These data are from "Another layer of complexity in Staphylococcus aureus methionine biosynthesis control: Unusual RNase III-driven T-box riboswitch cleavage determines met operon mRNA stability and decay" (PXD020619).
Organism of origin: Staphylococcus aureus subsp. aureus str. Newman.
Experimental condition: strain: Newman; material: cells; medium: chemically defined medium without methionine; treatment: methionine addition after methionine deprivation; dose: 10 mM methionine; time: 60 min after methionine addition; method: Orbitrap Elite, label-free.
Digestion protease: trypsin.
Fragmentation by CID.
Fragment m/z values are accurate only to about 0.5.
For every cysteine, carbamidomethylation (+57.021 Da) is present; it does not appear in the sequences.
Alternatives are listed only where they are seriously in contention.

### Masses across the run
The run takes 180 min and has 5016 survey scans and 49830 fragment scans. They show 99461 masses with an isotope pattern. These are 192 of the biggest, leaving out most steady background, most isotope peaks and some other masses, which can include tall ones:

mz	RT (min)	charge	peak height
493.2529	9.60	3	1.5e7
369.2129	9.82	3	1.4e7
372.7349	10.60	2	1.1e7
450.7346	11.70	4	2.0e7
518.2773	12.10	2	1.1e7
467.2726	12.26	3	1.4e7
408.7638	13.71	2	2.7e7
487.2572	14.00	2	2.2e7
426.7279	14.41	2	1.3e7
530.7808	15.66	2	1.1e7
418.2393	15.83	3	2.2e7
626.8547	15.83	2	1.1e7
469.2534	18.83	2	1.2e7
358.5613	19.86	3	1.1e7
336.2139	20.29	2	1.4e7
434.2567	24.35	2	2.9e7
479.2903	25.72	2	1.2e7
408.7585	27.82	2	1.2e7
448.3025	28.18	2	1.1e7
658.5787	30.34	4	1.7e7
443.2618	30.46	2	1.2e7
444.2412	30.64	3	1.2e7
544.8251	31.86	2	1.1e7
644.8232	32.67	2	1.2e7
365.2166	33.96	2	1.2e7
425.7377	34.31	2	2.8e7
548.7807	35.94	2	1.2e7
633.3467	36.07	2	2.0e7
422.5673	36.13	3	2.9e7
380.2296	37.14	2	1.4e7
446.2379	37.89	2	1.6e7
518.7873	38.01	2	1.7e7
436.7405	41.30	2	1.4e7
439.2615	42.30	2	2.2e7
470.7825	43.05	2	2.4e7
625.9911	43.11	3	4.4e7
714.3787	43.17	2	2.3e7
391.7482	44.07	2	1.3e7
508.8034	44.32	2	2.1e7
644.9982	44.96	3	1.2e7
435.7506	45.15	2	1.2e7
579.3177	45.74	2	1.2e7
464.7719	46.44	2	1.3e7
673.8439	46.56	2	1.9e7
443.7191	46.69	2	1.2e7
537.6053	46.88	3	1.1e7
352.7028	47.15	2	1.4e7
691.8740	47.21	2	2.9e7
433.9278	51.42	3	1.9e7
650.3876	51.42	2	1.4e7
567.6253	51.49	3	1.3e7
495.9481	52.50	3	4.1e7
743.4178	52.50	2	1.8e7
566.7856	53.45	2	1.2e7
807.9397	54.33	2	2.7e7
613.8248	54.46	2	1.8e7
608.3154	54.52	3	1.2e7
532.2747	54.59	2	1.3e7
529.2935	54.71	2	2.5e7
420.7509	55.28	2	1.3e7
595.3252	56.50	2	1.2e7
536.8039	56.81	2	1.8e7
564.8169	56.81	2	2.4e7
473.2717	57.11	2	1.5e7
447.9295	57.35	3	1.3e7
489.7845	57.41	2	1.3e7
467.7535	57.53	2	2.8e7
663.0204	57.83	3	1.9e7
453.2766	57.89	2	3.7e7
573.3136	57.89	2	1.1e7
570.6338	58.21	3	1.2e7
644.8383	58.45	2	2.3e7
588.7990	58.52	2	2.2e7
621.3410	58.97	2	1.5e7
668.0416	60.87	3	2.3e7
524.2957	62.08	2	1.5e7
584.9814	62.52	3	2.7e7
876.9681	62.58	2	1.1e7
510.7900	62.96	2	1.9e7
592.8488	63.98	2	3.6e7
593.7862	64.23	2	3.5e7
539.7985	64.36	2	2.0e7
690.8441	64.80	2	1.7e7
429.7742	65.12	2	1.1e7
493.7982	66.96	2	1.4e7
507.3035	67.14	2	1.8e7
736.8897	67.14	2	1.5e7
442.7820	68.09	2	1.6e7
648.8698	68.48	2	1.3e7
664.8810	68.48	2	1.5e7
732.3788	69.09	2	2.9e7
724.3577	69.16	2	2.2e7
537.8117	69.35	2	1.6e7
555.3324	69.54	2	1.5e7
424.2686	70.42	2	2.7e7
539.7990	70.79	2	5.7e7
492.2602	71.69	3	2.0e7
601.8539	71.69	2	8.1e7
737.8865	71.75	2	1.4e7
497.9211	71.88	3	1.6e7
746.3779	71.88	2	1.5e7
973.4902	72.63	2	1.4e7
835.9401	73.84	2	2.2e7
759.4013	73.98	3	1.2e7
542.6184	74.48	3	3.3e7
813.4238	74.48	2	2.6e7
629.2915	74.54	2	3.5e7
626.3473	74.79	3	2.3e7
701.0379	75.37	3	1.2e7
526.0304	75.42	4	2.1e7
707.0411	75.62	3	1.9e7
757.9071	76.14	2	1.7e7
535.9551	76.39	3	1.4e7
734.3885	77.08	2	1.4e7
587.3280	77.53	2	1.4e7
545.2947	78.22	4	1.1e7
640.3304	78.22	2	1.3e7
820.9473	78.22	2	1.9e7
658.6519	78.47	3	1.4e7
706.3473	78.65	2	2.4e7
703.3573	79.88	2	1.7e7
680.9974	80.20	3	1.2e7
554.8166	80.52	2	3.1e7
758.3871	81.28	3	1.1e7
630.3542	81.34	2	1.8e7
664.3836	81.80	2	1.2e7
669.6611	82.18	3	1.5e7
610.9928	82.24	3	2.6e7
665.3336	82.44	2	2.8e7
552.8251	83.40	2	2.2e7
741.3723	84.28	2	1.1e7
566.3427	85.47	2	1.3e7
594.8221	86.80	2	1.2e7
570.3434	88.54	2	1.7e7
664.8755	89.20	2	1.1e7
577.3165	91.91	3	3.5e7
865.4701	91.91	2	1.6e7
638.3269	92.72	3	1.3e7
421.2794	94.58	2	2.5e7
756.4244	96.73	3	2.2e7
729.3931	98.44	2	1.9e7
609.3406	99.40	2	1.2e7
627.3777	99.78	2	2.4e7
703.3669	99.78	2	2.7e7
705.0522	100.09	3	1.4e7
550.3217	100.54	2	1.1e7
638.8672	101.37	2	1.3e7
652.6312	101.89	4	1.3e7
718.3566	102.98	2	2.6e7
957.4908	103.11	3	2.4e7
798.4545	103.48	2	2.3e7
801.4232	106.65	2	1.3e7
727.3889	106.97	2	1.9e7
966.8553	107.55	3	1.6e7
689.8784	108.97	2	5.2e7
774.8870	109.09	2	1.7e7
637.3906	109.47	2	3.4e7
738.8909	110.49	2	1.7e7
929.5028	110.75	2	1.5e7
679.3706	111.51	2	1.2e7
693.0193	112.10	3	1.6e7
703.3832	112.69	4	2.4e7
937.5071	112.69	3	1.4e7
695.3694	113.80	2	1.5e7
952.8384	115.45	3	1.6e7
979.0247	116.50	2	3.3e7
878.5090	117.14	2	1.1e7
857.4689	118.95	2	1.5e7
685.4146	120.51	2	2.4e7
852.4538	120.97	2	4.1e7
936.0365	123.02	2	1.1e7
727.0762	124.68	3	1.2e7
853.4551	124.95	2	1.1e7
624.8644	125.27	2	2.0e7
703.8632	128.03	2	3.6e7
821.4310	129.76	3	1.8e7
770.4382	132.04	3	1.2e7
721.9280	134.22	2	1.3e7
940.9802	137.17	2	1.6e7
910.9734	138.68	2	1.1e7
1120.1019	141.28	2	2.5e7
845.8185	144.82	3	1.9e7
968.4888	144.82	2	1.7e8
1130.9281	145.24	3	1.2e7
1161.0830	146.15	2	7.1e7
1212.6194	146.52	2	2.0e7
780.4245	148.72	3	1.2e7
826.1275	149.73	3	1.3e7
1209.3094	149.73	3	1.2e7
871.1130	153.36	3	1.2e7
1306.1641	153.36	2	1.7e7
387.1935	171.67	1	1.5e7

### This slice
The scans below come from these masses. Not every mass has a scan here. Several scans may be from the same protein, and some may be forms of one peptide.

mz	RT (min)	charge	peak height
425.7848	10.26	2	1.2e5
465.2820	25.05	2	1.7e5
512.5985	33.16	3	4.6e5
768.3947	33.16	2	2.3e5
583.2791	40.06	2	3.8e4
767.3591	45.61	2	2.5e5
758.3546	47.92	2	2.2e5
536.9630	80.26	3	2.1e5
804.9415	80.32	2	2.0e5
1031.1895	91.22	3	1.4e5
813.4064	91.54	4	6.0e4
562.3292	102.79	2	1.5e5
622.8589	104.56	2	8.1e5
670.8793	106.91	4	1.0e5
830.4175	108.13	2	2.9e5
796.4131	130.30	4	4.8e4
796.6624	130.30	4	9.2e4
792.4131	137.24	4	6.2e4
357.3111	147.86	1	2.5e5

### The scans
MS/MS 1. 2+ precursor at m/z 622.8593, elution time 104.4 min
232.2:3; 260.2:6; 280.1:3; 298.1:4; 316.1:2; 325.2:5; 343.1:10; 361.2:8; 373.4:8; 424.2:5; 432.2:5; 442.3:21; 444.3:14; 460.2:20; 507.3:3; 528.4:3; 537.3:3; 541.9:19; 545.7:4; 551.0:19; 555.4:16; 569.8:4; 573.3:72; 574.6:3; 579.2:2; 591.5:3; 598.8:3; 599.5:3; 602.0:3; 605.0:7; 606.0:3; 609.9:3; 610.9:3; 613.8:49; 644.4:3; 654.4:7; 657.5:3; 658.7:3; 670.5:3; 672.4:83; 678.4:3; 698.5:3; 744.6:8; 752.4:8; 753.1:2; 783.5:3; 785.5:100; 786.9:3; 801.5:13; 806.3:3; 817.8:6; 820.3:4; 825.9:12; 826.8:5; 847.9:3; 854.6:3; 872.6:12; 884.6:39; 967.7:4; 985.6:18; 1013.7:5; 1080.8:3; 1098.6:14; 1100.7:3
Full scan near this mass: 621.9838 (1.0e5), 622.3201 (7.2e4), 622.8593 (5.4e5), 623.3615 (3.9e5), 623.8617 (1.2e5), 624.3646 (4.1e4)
Ion assignments: 232.2 (b3) | 260.2 (y2) | 343.1 (b4-H2O) | 361.2 (b4) | 373.4 (y3) | 432.2 (a5) | 442.3 (b5-H2O) | 444.3 (y4) | 460.2 (b5) | 507.3 (y9++) | 541.9 (y10-H2O++) | 551.0 (y10++) | 555.4 (y5-H2O or b6-H2O) | 573.3 (b6 or y5) | 613.8 (p-H2O++) | 644.4 (a7) | 672.4 (y6) | 785.5 (y7) | 801.5 (b8) | 872.6 (b9) | 884.6 (y8) | 985.6 (b10) | 1013.7 (y9) | 1098.6 (b11) | 1100.7 (y10)
Rank 1: SGSEVLVEALLK (very strong, 99%)
Protein: Acetolactate synthase (ilvB, A0A0H3K9N7)

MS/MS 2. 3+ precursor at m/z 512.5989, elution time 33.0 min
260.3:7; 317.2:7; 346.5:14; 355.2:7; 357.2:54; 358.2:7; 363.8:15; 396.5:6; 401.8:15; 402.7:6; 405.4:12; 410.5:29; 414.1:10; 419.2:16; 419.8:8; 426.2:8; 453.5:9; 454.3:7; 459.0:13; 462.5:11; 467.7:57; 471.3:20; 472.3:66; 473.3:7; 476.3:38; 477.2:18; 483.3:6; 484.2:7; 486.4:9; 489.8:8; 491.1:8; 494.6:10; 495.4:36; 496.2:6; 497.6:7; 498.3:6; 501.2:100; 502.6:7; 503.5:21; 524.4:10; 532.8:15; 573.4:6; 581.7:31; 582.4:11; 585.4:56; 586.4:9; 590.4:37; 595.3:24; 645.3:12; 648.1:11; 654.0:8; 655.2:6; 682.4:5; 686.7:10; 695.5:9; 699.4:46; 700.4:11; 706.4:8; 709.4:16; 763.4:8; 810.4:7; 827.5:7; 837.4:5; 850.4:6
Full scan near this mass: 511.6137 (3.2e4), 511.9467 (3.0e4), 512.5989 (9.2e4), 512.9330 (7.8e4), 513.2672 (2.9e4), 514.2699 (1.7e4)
Ion assignments: 260.3 (y2) | 355.2 (b6++) | 357.2 (y3) | 358.2 (y3 13C) | 405.4 (y7-H2O++) | 414.1 (y7++) | 419.2 (b7++) | 471.3 (y8++) | 472.3 (y4) | 473.3 (y4 13C) | 476.3 (b8++) | 532.8 (b9++) | 585.4 (y5) | 586.4 (y5 13C) | 590.4 (b10++) | 595.3 (b5) | 654.0 (y11++) | 695.5 (b12++) | 699.4 (y6) | 700.4 (y6 13C) | 709.4 (b6) | 810.4 (y7-NH3) | 827.5 (y7) | 837.4 (b7)
Rank 1: TQHEVNQNIDPLK (very strong, 99%)
Protein: Acetolactate synthase (ilvB, A0A0H3K9N7)

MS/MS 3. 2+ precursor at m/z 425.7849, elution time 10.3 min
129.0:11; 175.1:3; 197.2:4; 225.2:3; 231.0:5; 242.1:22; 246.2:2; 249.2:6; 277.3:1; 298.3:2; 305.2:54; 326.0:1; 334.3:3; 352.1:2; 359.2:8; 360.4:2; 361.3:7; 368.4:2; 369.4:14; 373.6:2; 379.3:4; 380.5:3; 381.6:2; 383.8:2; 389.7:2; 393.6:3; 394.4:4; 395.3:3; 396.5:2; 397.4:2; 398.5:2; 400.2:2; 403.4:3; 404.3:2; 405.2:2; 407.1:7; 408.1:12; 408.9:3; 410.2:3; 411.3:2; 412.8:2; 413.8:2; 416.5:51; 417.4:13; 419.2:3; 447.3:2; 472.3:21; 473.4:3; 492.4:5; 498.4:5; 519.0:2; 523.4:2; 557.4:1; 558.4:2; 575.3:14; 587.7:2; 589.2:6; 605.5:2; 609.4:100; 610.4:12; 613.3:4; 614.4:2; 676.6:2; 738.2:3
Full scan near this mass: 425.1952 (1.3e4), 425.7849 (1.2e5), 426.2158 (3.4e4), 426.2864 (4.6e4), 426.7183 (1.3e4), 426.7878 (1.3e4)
Ion assignments: 175.1 (y1) | 225.2 (b2-NH3) | 242.1 (b2) | 246.2 (y2) | 305.2 (y5++) | 359.2 (y3) | 360.4 (y3 13C) | 361.3 (b3-H2O) | 369.4 (y6++) | 379.3 (b3) | 416.5 (p-H2O++) | 472.3 (y4) | 473.4 (y4 13C) | 492.4 (b4) | 609.4 (y5) | 610.4 (y5 13C)
Rank 1: IKHILAR (very strong, 99%)
Protein: Acetolactate synthase (ilvB, A0A0H3K9N7)

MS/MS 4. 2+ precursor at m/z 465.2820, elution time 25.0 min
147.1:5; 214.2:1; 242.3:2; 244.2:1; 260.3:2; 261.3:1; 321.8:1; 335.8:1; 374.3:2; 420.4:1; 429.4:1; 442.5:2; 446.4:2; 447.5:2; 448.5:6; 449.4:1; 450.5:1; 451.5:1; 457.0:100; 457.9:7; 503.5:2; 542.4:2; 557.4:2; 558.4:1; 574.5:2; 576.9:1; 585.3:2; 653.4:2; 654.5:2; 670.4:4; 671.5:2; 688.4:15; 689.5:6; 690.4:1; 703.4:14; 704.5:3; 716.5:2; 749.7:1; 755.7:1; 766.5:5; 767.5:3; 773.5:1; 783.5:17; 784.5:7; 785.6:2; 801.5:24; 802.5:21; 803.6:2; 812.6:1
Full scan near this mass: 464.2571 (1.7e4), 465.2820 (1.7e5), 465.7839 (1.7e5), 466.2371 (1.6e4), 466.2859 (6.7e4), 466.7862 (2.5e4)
Ion assignments: 147.1 (y1) | 653.4 (b5-NH3) | 670.4 (b5) | 688.4 (y5) | 689.5 (y5 13C) | 766.5 (b6-NH3) | 767.5 (b6-NH3 13C) | 783.5 (b6) | 801.5 (y6)
Rank 1: KLNQWLK (strong, 95%)
Protein: 2-succinyl-5-enolpyruvyl-6-hydroxy-3-cyclohexene-1-carboxylate synthase (menD, A6QFQ3)

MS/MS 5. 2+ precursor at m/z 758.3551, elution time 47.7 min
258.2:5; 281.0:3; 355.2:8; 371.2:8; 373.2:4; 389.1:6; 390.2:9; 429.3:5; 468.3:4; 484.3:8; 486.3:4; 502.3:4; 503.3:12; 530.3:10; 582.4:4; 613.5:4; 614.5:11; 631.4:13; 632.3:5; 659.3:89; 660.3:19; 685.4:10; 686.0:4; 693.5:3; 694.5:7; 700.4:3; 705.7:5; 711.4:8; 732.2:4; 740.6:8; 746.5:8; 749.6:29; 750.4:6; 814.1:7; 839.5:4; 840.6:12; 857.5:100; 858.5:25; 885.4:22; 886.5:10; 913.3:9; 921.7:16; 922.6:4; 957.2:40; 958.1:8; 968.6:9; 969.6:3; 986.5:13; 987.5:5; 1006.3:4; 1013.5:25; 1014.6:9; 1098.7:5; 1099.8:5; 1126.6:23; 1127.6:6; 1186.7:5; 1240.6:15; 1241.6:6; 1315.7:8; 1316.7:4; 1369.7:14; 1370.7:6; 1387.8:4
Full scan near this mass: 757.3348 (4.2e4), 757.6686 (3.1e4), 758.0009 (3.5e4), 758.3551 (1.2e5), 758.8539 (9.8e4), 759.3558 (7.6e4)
Ion assignments: 258.2 (y2-H2O) | 373.2 (y3-NH3) | 390.2 (y3) | 429.3 (y7++) | 486.3 (y4-NH3) | 502.3 (a5) | 503.3 (y4) | 530.3 (b5) | 613.5 (y5-H2O) | 614.5 (y5-NH3) | 631.4 (y5) | 632.3 (y5 13C) | 659.3 (b6) | 660.3 (b6 13C) | 749.6 (p-H2O++) | 839.5 (y7-H2O) | 840.6 (y7-NH3) | 857.5 (y7) | 858.5 (y7 13C) | 885.4 (b8) | 886.5 (b8 13C) | 968.6 (y8-H2O) | 969.6 (y8-H2O 13C) | 986.5 (y8) | 987.5 (y8 13C) | 1013.5 (b9) | 1014.6 (b9 13C) | 1126.6 (b10) | 1127.6 (b10 13C) | 1186.7 (y10) | 1240.6 (b11) | 1241.6 (b11 13C) | 1369.7 (b12) | 1370.7 (b12 13C)
Rank 1: M[+15.9949]AE[-18.0106]SLEPEQLNEK (moderate, 75%); else M[+15.9949]AES[-18.0106]LEPEQLNEK (very weak, 5%)
Protein: Acetolactate synthase (ilvB, A0A0H3K9N7), if the peptide is right

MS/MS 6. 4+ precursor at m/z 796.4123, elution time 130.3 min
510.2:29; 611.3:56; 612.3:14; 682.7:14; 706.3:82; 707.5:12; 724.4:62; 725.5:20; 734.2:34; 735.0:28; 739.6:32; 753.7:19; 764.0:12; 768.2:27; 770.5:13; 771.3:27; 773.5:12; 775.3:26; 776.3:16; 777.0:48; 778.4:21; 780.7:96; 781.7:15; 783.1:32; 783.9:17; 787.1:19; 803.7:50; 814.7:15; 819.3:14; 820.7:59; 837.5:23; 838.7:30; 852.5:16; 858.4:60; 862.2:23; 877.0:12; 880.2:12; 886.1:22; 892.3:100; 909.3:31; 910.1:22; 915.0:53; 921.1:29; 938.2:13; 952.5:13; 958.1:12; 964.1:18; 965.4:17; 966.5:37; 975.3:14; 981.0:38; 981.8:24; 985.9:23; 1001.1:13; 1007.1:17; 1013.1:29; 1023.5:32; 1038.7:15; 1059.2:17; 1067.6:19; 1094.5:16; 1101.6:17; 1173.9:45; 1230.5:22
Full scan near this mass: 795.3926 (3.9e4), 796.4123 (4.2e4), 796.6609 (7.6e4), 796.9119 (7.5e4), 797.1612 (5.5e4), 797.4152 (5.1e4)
Ion assignments: 510.2 (y4) | 611.3 (y5) | 612.3 (y5 13C) | 706.3 (b19+++ or y6-H2O) | 724.4 (y6) | 725.5 (y6 13C) | 783.1 (b21+++) | 803.7 (b14++) | 820.7 (b22+++) | 837.5 (y7) | 858.4 (b23+++ or b8-H2O) | 909.3 (b16++) | 966.5 (y8) | 1023.5 (b9 or b18++) | 1067.6 (y9) | 1173.9 (b21++) | 1230.5 (b22++)
Rank 1: GPIHFNLPFRDPLTPDLNATELLTSEM[+15.9949]K (very strong, 99%)
Protein: 2-succinyl-5-enolpyruvyl-6-hydroxy-3-cyclohexene-1-carboxylate synthase (menD, A6QFQ3)

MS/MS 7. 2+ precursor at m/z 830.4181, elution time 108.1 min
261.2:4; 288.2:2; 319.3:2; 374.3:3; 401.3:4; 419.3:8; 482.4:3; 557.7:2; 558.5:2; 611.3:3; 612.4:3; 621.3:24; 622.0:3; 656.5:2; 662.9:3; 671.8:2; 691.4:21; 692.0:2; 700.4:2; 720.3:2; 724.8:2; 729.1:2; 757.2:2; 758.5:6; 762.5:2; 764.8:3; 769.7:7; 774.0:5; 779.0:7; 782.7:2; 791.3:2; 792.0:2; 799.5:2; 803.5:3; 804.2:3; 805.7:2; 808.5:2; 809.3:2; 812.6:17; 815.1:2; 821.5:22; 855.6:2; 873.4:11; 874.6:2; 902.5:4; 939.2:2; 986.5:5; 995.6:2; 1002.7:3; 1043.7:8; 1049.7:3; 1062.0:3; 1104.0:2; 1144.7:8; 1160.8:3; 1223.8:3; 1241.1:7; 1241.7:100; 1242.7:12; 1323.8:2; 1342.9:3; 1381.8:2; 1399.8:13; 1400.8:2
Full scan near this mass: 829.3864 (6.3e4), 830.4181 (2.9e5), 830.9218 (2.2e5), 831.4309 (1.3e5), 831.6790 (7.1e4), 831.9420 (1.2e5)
Ion assignments: 261.2 (b2) | 319.3 (y3) | 401.3 (b4-H2O) | 419.3 (b4) | 482.4 (y4) | 611.3 (y5) | 621.3 (y11++) | 656.5 (b7-H2O) | 691.4 (y13-H2O++) | 700.4 (y13++) | 758.5 (y6) | 774.0 (y14++) | 821.5 (p-H2O++) | 873.4 (y7) | 902.5 (b9) | 1043.7 (y9) | 1049.7 (b10) | 1144.7 (y10) | 1160.8 (b11-H2O) | 1223.8 (y11-H2O) | 1241.7 (y11) | 1242.7 (y11 13C) | 1323.8 (b12-H2O) | 1342.9 (y12) | 1399.8 (y13) | 1400.8 (y13 13C)
Rank 1: LFGTPTGLDFEYTAK (very strong, 99%)
Protein: 2-succinyl-5-enolpyruvyl-6-hydroxy-3-cyclohexene-1-carboxylate synthase (menD, A6QFQ3)

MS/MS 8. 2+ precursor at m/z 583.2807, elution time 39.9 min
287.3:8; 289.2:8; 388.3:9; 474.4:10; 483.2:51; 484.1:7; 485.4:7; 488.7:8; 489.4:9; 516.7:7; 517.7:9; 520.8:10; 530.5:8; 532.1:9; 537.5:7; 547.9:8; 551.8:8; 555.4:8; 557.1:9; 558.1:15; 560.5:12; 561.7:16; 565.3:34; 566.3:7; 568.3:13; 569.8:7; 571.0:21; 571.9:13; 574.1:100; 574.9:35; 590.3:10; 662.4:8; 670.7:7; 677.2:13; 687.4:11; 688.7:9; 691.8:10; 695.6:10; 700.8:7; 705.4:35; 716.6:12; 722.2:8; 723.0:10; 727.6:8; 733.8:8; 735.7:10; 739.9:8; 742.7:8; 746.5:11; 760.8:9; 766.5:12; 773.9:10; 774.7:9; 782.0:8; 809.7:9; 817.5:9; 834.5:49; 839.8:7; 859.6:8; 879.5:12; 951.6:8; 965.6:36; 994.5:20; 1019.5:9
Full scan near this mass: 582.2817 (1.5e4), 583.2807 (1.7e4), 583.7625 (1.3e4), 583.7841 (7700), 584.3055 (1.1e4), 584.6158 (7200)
Ion assignments: 289.2 (y2) | 388.3 (y3) | 483.2 (y8++) | 489.4 (y4) | 574.1 (p-H2O++) | 590.3 (y5) | 677.2 (b6) | 687.4 (y6-H2O) | 705.4 (y6) | 834.5 (y7) | 859.6 (b8-H2O) | 965.6 (y8)
Rank 1: SLMEDTTVNR (very strong, 99%)
Protein: 2-succinyl-5-enolpyruvyl-6-hydroxy-3-cyclohexene-1-carboxylate synthase (menD, A6QFQ3)

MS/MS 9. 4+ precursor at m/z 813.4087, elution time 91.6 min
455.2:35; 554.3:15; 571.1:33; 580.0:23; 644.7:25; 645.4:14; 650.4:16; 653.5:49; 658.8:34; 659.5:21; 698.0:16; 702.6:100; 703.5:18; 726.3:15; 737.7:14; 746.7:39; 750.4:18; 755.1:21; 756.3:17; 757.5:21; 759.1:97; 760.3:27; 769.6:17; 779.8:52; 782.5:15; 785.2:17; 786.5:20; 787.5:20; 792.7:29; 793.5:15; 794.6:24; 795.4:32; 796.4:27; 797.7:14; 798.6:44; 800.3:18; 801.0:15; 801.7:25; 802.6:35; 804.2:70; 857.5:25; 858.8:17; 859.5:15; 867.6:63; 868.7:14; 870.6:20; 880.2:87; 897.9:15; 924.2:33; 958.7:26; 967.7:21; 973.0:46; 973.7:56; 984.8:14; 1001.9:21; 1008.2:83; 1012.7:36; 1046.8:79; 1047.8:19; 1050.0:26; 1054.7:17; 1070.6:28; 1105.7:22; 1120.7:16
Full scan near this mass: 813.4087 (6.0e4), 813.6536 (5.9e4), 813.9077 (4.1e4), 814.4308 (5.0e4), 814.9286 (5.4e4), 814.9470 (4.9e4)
Ion assignments: none made
Rank 1: no confident match

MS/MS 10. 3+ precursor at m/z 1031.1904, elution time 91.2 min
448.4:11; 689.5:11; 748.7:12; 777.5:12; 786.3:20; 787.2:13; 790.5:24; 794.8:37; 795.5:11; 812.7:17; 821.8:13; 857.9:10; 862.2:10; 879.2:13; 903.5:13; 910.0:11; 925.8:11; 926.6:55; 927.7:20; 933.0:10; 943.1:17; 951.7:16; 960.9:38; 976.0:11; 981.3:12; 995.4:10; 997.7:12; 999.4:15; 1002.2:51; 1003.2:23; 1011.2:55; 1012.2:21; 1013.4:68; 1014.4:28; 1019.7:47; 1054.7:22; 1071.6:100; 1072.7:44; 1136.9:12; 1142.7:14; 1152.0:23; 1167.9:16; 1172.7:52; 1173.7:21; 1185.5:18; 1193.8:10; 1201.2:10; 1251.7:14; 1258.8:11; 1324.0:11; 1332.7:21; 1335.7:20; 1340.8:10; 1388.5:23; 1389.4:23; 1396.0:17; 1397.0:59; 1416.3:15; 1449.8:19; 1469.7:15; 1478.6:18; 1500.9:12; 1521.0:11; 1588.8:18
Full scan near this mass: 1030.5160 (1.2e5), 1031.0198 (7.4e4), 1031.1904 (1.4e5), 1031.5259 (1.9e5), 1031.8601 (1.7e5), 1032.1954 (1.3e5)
Ion assignments: 777.5 (b16-H2O++) | 790.5 (y7) | 821.8 (b17++) | 879.2 (b18++) | 903.5 (y8) | 951.7 (b19-H2O++) | 960.9 (b19++) | 1002.2 (b20-H2O++) | 1011.2 (b20++) | 1071.6 (y10) | 1072.7 (y10 13C) | 1142.7 (b23-H2O++) | 1172.7 (y11) | 1173.7 (y11 13C) | 1251.7 (b25++) | 1335.7 (y12) | 1449.8 (y13) | 1500.9 (b15)
Rank 1: GSERPVAILCTSGTAAANYTPAIAESQISR (strong, 90%)
Protein: 2-succinyl-5-enolpyruvyl-6-hydroxy-3-cyclohexene-1-carboxylate synthase (menD, A6QFQ3)

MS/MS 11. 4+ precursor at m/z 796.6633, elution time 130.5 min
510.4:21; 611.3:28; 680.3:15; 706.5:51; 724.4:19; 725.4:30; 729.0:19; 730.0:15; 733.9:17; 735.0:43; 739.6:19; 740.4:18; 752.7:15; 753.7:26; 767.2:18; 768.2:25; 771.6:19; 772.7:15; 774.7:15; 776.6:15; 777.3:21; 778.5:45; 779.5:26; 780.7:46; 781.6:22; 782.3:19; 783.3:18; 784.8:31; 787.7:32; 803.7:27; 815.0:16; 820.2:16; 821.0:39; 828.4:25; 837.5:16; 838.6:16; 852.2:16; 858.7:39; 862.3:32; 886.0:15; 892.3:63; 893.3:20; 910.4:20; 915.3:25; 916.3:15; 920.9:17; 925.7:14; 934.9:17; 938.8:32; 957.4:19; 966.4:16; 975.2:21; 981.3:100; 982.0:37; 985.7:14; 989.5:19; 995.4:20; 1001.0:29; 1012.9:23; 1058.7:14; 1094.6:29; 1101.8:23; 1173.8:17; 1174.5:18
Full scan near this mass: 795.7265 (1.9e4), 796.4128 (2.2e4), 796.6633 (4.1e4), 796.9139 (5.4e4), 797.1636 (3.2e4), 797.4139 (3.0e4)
Ion assignments: 510.4 (y4) | 611.3 (y5) | 724.4 (y6) | 803.7 (b14++) | 837.5 (y7) | 852.2 (b15++) | 966.4 (y8) | 1058.7 (b19++) | 1173.8 (b21++)
Rank 1: GPIHFNLPFRDPLTPDLNATELLTSEM[+15.9949]K picked at isotope +1 (strong, 90%)
Protein: 2-succinyl-5-enolpyruvyl-6-hydroxy-3-cyclohexene-1-carboxylate synthase (menD, A6QFQ3)

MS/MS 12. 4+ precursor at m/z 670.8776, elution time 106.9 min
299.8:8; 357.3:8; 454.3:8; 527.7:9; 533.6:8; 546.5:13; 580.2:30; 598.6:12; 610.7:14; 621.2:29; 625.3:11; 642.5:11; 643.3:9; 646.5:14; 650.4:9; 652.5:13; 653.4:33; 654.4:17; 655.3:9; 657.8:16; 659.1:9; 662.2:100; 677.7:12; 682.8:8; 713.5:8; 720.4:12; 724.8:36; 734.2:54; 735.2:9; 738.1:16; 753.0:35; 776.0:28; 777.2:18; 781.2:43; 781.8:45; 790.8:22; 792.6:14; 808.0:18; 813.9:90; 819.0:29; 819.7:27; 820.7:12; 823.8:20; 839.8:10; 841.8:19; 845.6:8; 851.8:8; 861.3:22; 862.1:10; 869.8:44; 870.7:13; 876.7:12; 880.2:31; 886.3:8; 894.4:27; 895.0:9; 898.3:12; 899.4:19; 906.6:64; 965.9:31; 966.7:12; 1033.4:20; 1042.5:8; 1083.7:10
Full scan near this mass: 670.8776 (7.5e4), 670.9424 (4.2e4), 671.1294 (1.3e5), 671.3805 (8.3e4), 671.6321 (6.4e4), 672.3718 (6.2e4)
Ion assignments: 299.8 (y5++) | 357.3 (y3) | 454.3 (b4-NH3) | 677.7 (y11++) | 713.5 (y6) | 734.2 (y12++) | 790.8 (y13++) | 813.9 (y21+++) | 819.0 (y14++) | 869.8 (y15++) | 1042.5 (b18++)
Rank 1: EILDKQSETGILLHNIYDLKPLK (weak, 50%); else EILDKQSETGIILHNIYDLKPLK (weak, 50%)
Protein: Monooxygenase family protein (NWMN_2206, A0A0H3KID8)

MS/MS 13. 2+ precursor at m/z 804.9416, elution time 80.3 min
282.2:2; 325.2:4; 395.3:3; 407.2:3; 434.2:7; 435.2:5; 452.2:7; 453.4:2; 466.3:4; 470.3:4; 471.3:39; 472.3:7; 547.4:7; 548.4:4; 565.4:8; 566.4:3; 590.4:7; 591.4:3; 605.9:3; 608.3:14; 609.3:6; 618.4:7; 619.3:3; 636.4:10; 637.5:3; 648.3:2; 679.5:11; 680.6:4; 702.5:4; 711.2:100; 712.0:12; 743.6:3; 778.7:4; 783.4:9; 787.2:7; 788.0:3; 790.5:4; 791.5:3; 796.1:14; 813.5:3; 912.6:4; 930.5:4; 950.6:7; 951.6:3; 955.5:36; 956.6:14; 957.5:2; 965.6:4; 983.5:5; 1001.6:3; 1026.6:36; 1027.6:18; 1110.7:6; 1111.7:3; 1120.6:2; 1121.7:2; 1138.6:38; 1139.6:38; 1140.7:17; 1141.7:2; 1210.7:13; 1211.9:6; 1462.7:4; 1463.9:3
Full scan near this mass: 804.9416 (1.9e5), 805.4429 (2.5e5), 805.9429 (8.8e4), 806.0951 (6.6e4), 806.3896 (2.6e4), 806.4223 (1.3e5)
Ion assignments: 452.2 (b5-H2O) | 453.4 (b5-H2O 13C) | 470.3 (b5) | 471.3 (y4) | 472.3 (y4 13C) | 565.4 (b6-H2O) | 566.4 (b6-H2O 13C) | 590.4 (y5-H2O) | 605.9 (y11++) | 608.3 (y5) | 609.3 (y5 13C) | 636.4 (b7-H2O) | 637.5 (b7-H2O 13C) | 679.5 (y6) | 680.6 (y6 13C) | 711.2 (y13++) | 783.4 (b8-H2O) | 790.5 (y7-H2O) | 796.1 (p-H2O++) | 912.6 (b9-H2O) | 930.5 (b9) | 955.5 (y8) | 956.6 (y8 13C) | 983.5 (b10-H2O) | 1001.6 (b10) | 1026.6 (y9) | 1027.6 (y9 13C) | 1110.7 (a11) | 1120.6 (b11-H2O) | 1121.7 (y10-H2O) | 1138.6 (b11) | 1139.6 (y10) | 1140.7 (y10 13C) | 1210.7 (y11) | 1211.9 (y11 13C) | 1462.7 (b14)
Rank 1: STPLALAFEAHPNIK (very strong, 99%)
Protein: 2-succinyl-5-enolpyruvyl-6-hydroxy-3-cyclohexene-1-carboxylate synthase (menD, A6QFQ3)

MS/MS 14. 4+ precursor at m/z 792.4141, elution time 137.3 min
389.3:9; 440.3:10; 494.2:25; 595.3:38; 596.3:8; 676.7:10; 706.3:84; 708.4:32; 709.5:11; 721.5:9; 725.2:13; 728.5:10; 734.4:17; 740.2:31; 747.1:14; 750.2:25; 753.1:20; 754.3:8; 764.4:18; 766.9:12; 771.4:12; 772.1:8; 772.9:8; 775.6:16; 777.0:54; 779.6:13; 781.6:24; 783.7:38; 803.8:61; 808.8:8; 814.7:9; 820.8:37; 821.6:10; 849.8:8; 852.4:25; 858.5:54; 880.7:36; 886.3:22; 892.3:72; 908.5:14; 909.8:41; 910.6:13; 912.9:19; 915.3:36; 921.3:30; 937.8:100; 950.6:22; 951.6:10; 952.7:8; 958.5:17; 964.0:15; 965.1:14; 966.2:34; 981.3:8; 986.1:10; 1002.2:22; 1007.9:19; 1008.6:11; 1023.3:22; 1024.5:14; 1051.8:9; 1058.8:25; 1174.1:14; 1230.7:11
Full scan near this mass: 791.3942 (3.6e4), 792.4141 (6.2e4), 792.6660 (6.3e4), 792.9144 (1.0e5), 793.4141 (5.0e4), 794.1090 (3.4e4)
Compared with scan 6, this peptide measures about 15.99 Da lighter. Shared peaks include that scan's b14++ and b22+++. Moved by the same mass: scan 6's y4 to 494.2, y5 to 595.3, y6 to 708.4, y8 to 950.6.
Ion assignments: 389.3 (y3-H2O) | 494.2 (y4) | 595.3 (y5) | 596.3 (y5 13C) | 706.3 (b19+++) | 708.4 (y6) | 709.5 (y6 13C) | 740.2 (b20+++) | 753.1 (b13++) | 779.6 (b7) | 781.6 (y14++) | 803.8 (b14++) | 820.8 (b22+++) | 852.4 (b15++ or b23-H2O+++) | 858.5 (b23+++ or b8-H2O) | 892.3 (b24+++) | 909.8 (b16++) | 921.3 (b25+++) | 950.6 (y8) | 951.6 (y8 13C) | 966.2 (b17++) | 1023.3 (b18++) | 1058.8 (b19++)
Rank 1: GPIHFNLPFRDPLTPDLNATELLTSEMK (very strong, 99%)
Protein: 2-succinyl-5-enolpyruvyl-6-hydroxy-3-cyclohexene-1-carboxylate synthase (menD, A6QFQ3)

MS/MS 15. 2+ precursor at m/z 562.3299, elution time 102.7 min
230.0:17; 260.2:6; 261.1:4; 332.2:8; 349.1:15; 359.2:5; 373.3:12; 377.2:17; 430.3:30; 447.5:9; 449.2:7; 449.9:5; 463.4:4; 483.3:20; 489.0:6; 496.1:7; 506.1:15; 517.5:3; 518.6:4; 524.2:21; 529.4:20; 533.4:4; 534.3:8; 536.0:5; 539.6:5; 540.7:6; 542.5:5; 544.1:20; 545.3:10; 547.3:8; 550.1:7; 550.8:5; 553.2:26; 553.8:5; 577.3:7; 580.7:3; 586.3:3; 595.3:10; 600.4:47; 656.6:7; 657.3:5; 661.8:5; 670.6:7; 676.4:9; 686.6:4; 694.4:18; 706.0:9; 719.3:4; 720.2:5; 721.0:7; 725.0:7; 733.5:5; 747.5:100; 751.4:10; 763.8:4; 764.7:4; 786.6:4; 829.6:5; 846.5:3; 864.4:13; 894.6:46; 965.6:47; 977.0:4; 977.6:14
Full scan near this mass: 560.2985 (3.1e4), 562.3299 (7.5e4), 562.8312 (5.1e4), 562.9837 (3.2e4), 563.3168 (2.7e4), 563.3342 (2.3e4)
Ion assignments: 230.0 (b3) | 260.2 (y2) | 359.2 (b4-H2O) | 373.3 (y3) | 377.2 (b4) | 430.3 (y4) | 483.3 (y9++) | 524.2 (b5) | 529.4 (y5) | 553.2 (p-H2O++) | 577.3 (b6-H2O) | 595.3 (b6) | 600.4 (y6) | 676.4 (b7-H2O) | 694.4 (b7) | 747.5 (y7) | 751.4 (b8) | 846.5 (b9-H2O) | 864.4 (b9) | 894.6 (y8) | 965.6 (y9) | 977.6 (b10)
Rank 1: SAAFFAVGLIK (very strong, 99%)
Protein: 2-succinyl-5-enolpyruvyl-6-hydroxy-3-cyclohexene-1-carboxylate synthase (menD, A6QFQ3)

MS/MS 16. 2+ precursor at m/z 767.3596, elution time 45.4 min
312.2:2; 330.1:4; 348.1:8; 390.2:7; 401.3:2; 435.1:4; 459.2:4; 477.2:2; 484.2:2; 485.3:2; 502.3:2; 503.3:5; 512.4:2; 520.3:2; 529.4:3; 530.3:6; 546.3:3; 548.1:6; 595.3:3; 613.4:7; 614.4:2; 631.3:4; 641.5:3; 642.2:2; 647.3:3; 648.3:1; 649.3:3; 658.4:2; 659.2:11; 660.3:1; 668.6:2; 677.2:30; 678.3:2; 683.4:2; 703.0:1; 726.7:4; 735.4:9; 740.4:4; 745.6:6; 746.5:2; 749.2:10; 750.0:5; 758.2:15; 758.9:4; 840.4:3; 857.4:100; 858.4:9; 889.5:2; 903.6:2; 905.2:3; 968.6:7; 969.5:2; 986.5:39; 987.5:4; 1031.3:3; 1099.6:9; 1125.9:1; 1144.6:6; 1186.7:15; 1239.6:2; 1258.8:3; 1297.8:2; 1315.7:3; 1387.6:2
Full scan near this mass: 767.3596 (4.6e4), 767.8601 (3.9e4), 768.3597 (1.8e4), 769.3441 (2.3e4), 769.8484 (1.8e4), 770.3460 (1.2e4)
Ion assignments: 330.1 (b3-H2O) | 348.1 (b3) | 390.2 (y3) | 435.1 (b4) | 503.3 (y4) | 520.3 (a5) | 530.3 (b5-H2O) | 548.1 (b5) | 613.4 (y5-H2O) | 631.3 (y5) | 659.2 (b6-H2O) | 660.3 (b6-H2O 13C) | 677.2 (b6) | 678.3 (b6 13C) | 758.2 (p-H2O++) | 840.4 (y7-NH3) | 857.4 (y7) | 858.4 (y7 13C) | 968.6 (y8-H2O) | 986.5 (y8) | 987.5 (y8 13C) | 1031.3 (b9) | 1099.6 (y9) | 1144.6 (b10) | 1186.7 (y10) | 1315.7 (y11) | 1387.6 (b12)
Rank 1: M[+15.9949]AESLEPEQLNEK (very strong, 99%)
Protein: Acetolactate synthase (ilvB, A0A0H3K9N7)

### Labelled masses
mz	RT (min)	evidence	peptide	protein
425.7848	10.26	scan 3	IKHILAR	ilvB
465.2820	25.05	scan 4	KLNQWLK	menD
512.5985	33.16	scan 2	TQHEVNQNIDPLK	ilvB
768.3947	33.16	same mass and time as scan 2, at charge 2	TQHEVNQNIDPLK	ilvB
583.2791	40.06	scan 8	SLMEDTTVNR	menD
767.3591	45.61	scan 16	M[+15.9949]AESLEPEQLNEK	ilvB
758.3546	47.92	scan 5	M[+15.9949]AE[-18.0106]SLEPEQLNEK (uncertain)	ilvB, if the peptide is right
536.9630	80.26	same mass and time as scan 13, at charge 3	STPLALAFEAHPNIK	menD
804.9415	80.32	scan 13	STPLALAFEAHPNIK	menD
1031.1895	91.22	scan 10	GSERPVAILCTSGTAAANYTPAIAESQISR	menD
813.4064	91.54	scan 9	unlabelled	-
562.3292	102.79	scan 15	SAAFFAVGLIK	menD
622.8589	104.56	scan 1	SGSEVLVEALLK	ilvB
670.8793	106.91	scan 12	EILDKQSETGILLHNIYDLKPLK (I or L uncertain)	Monooxygenase family protein (A0A0H3KID8)
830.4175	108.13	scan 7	LFGTPTGLDFEYTAK	menD
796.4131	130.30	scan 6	GPIHFNLPFRDPLTPDLNATELLTSEM[+15.9949]K	menD
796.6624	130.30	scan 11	GPIHFNLPFRDPLTPDLNATELLTSEM[+15.9949]K picked at isotope +1	menD
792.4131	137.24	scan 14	GPIHFNLPFRDPLTPDLNATELLTSEMK	menD
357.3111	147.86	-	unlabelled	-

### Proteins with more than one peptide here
- Scans 1, 2, 3 and 16: 4 peptides of Acetolactate synthase (ilvB, A0A0H3K9N7). These scans cover residues 4-29, 36-47 and 73-79 of its 589 residues. Scan 5 may belong here too.
- Scans 4, 6, 7, 8, 10, 11, 13, 14 and 15: 7 peptides of 2-succinyl-5-enolpyruvyl-6-hydroxy-3-cyclohexene-1-carboxylate synthase (menD, A6QFQ3). These scans cover residues 35-49, 58-98, 167-194, 289-295, 331-340 and 487-501 of its 557 residues.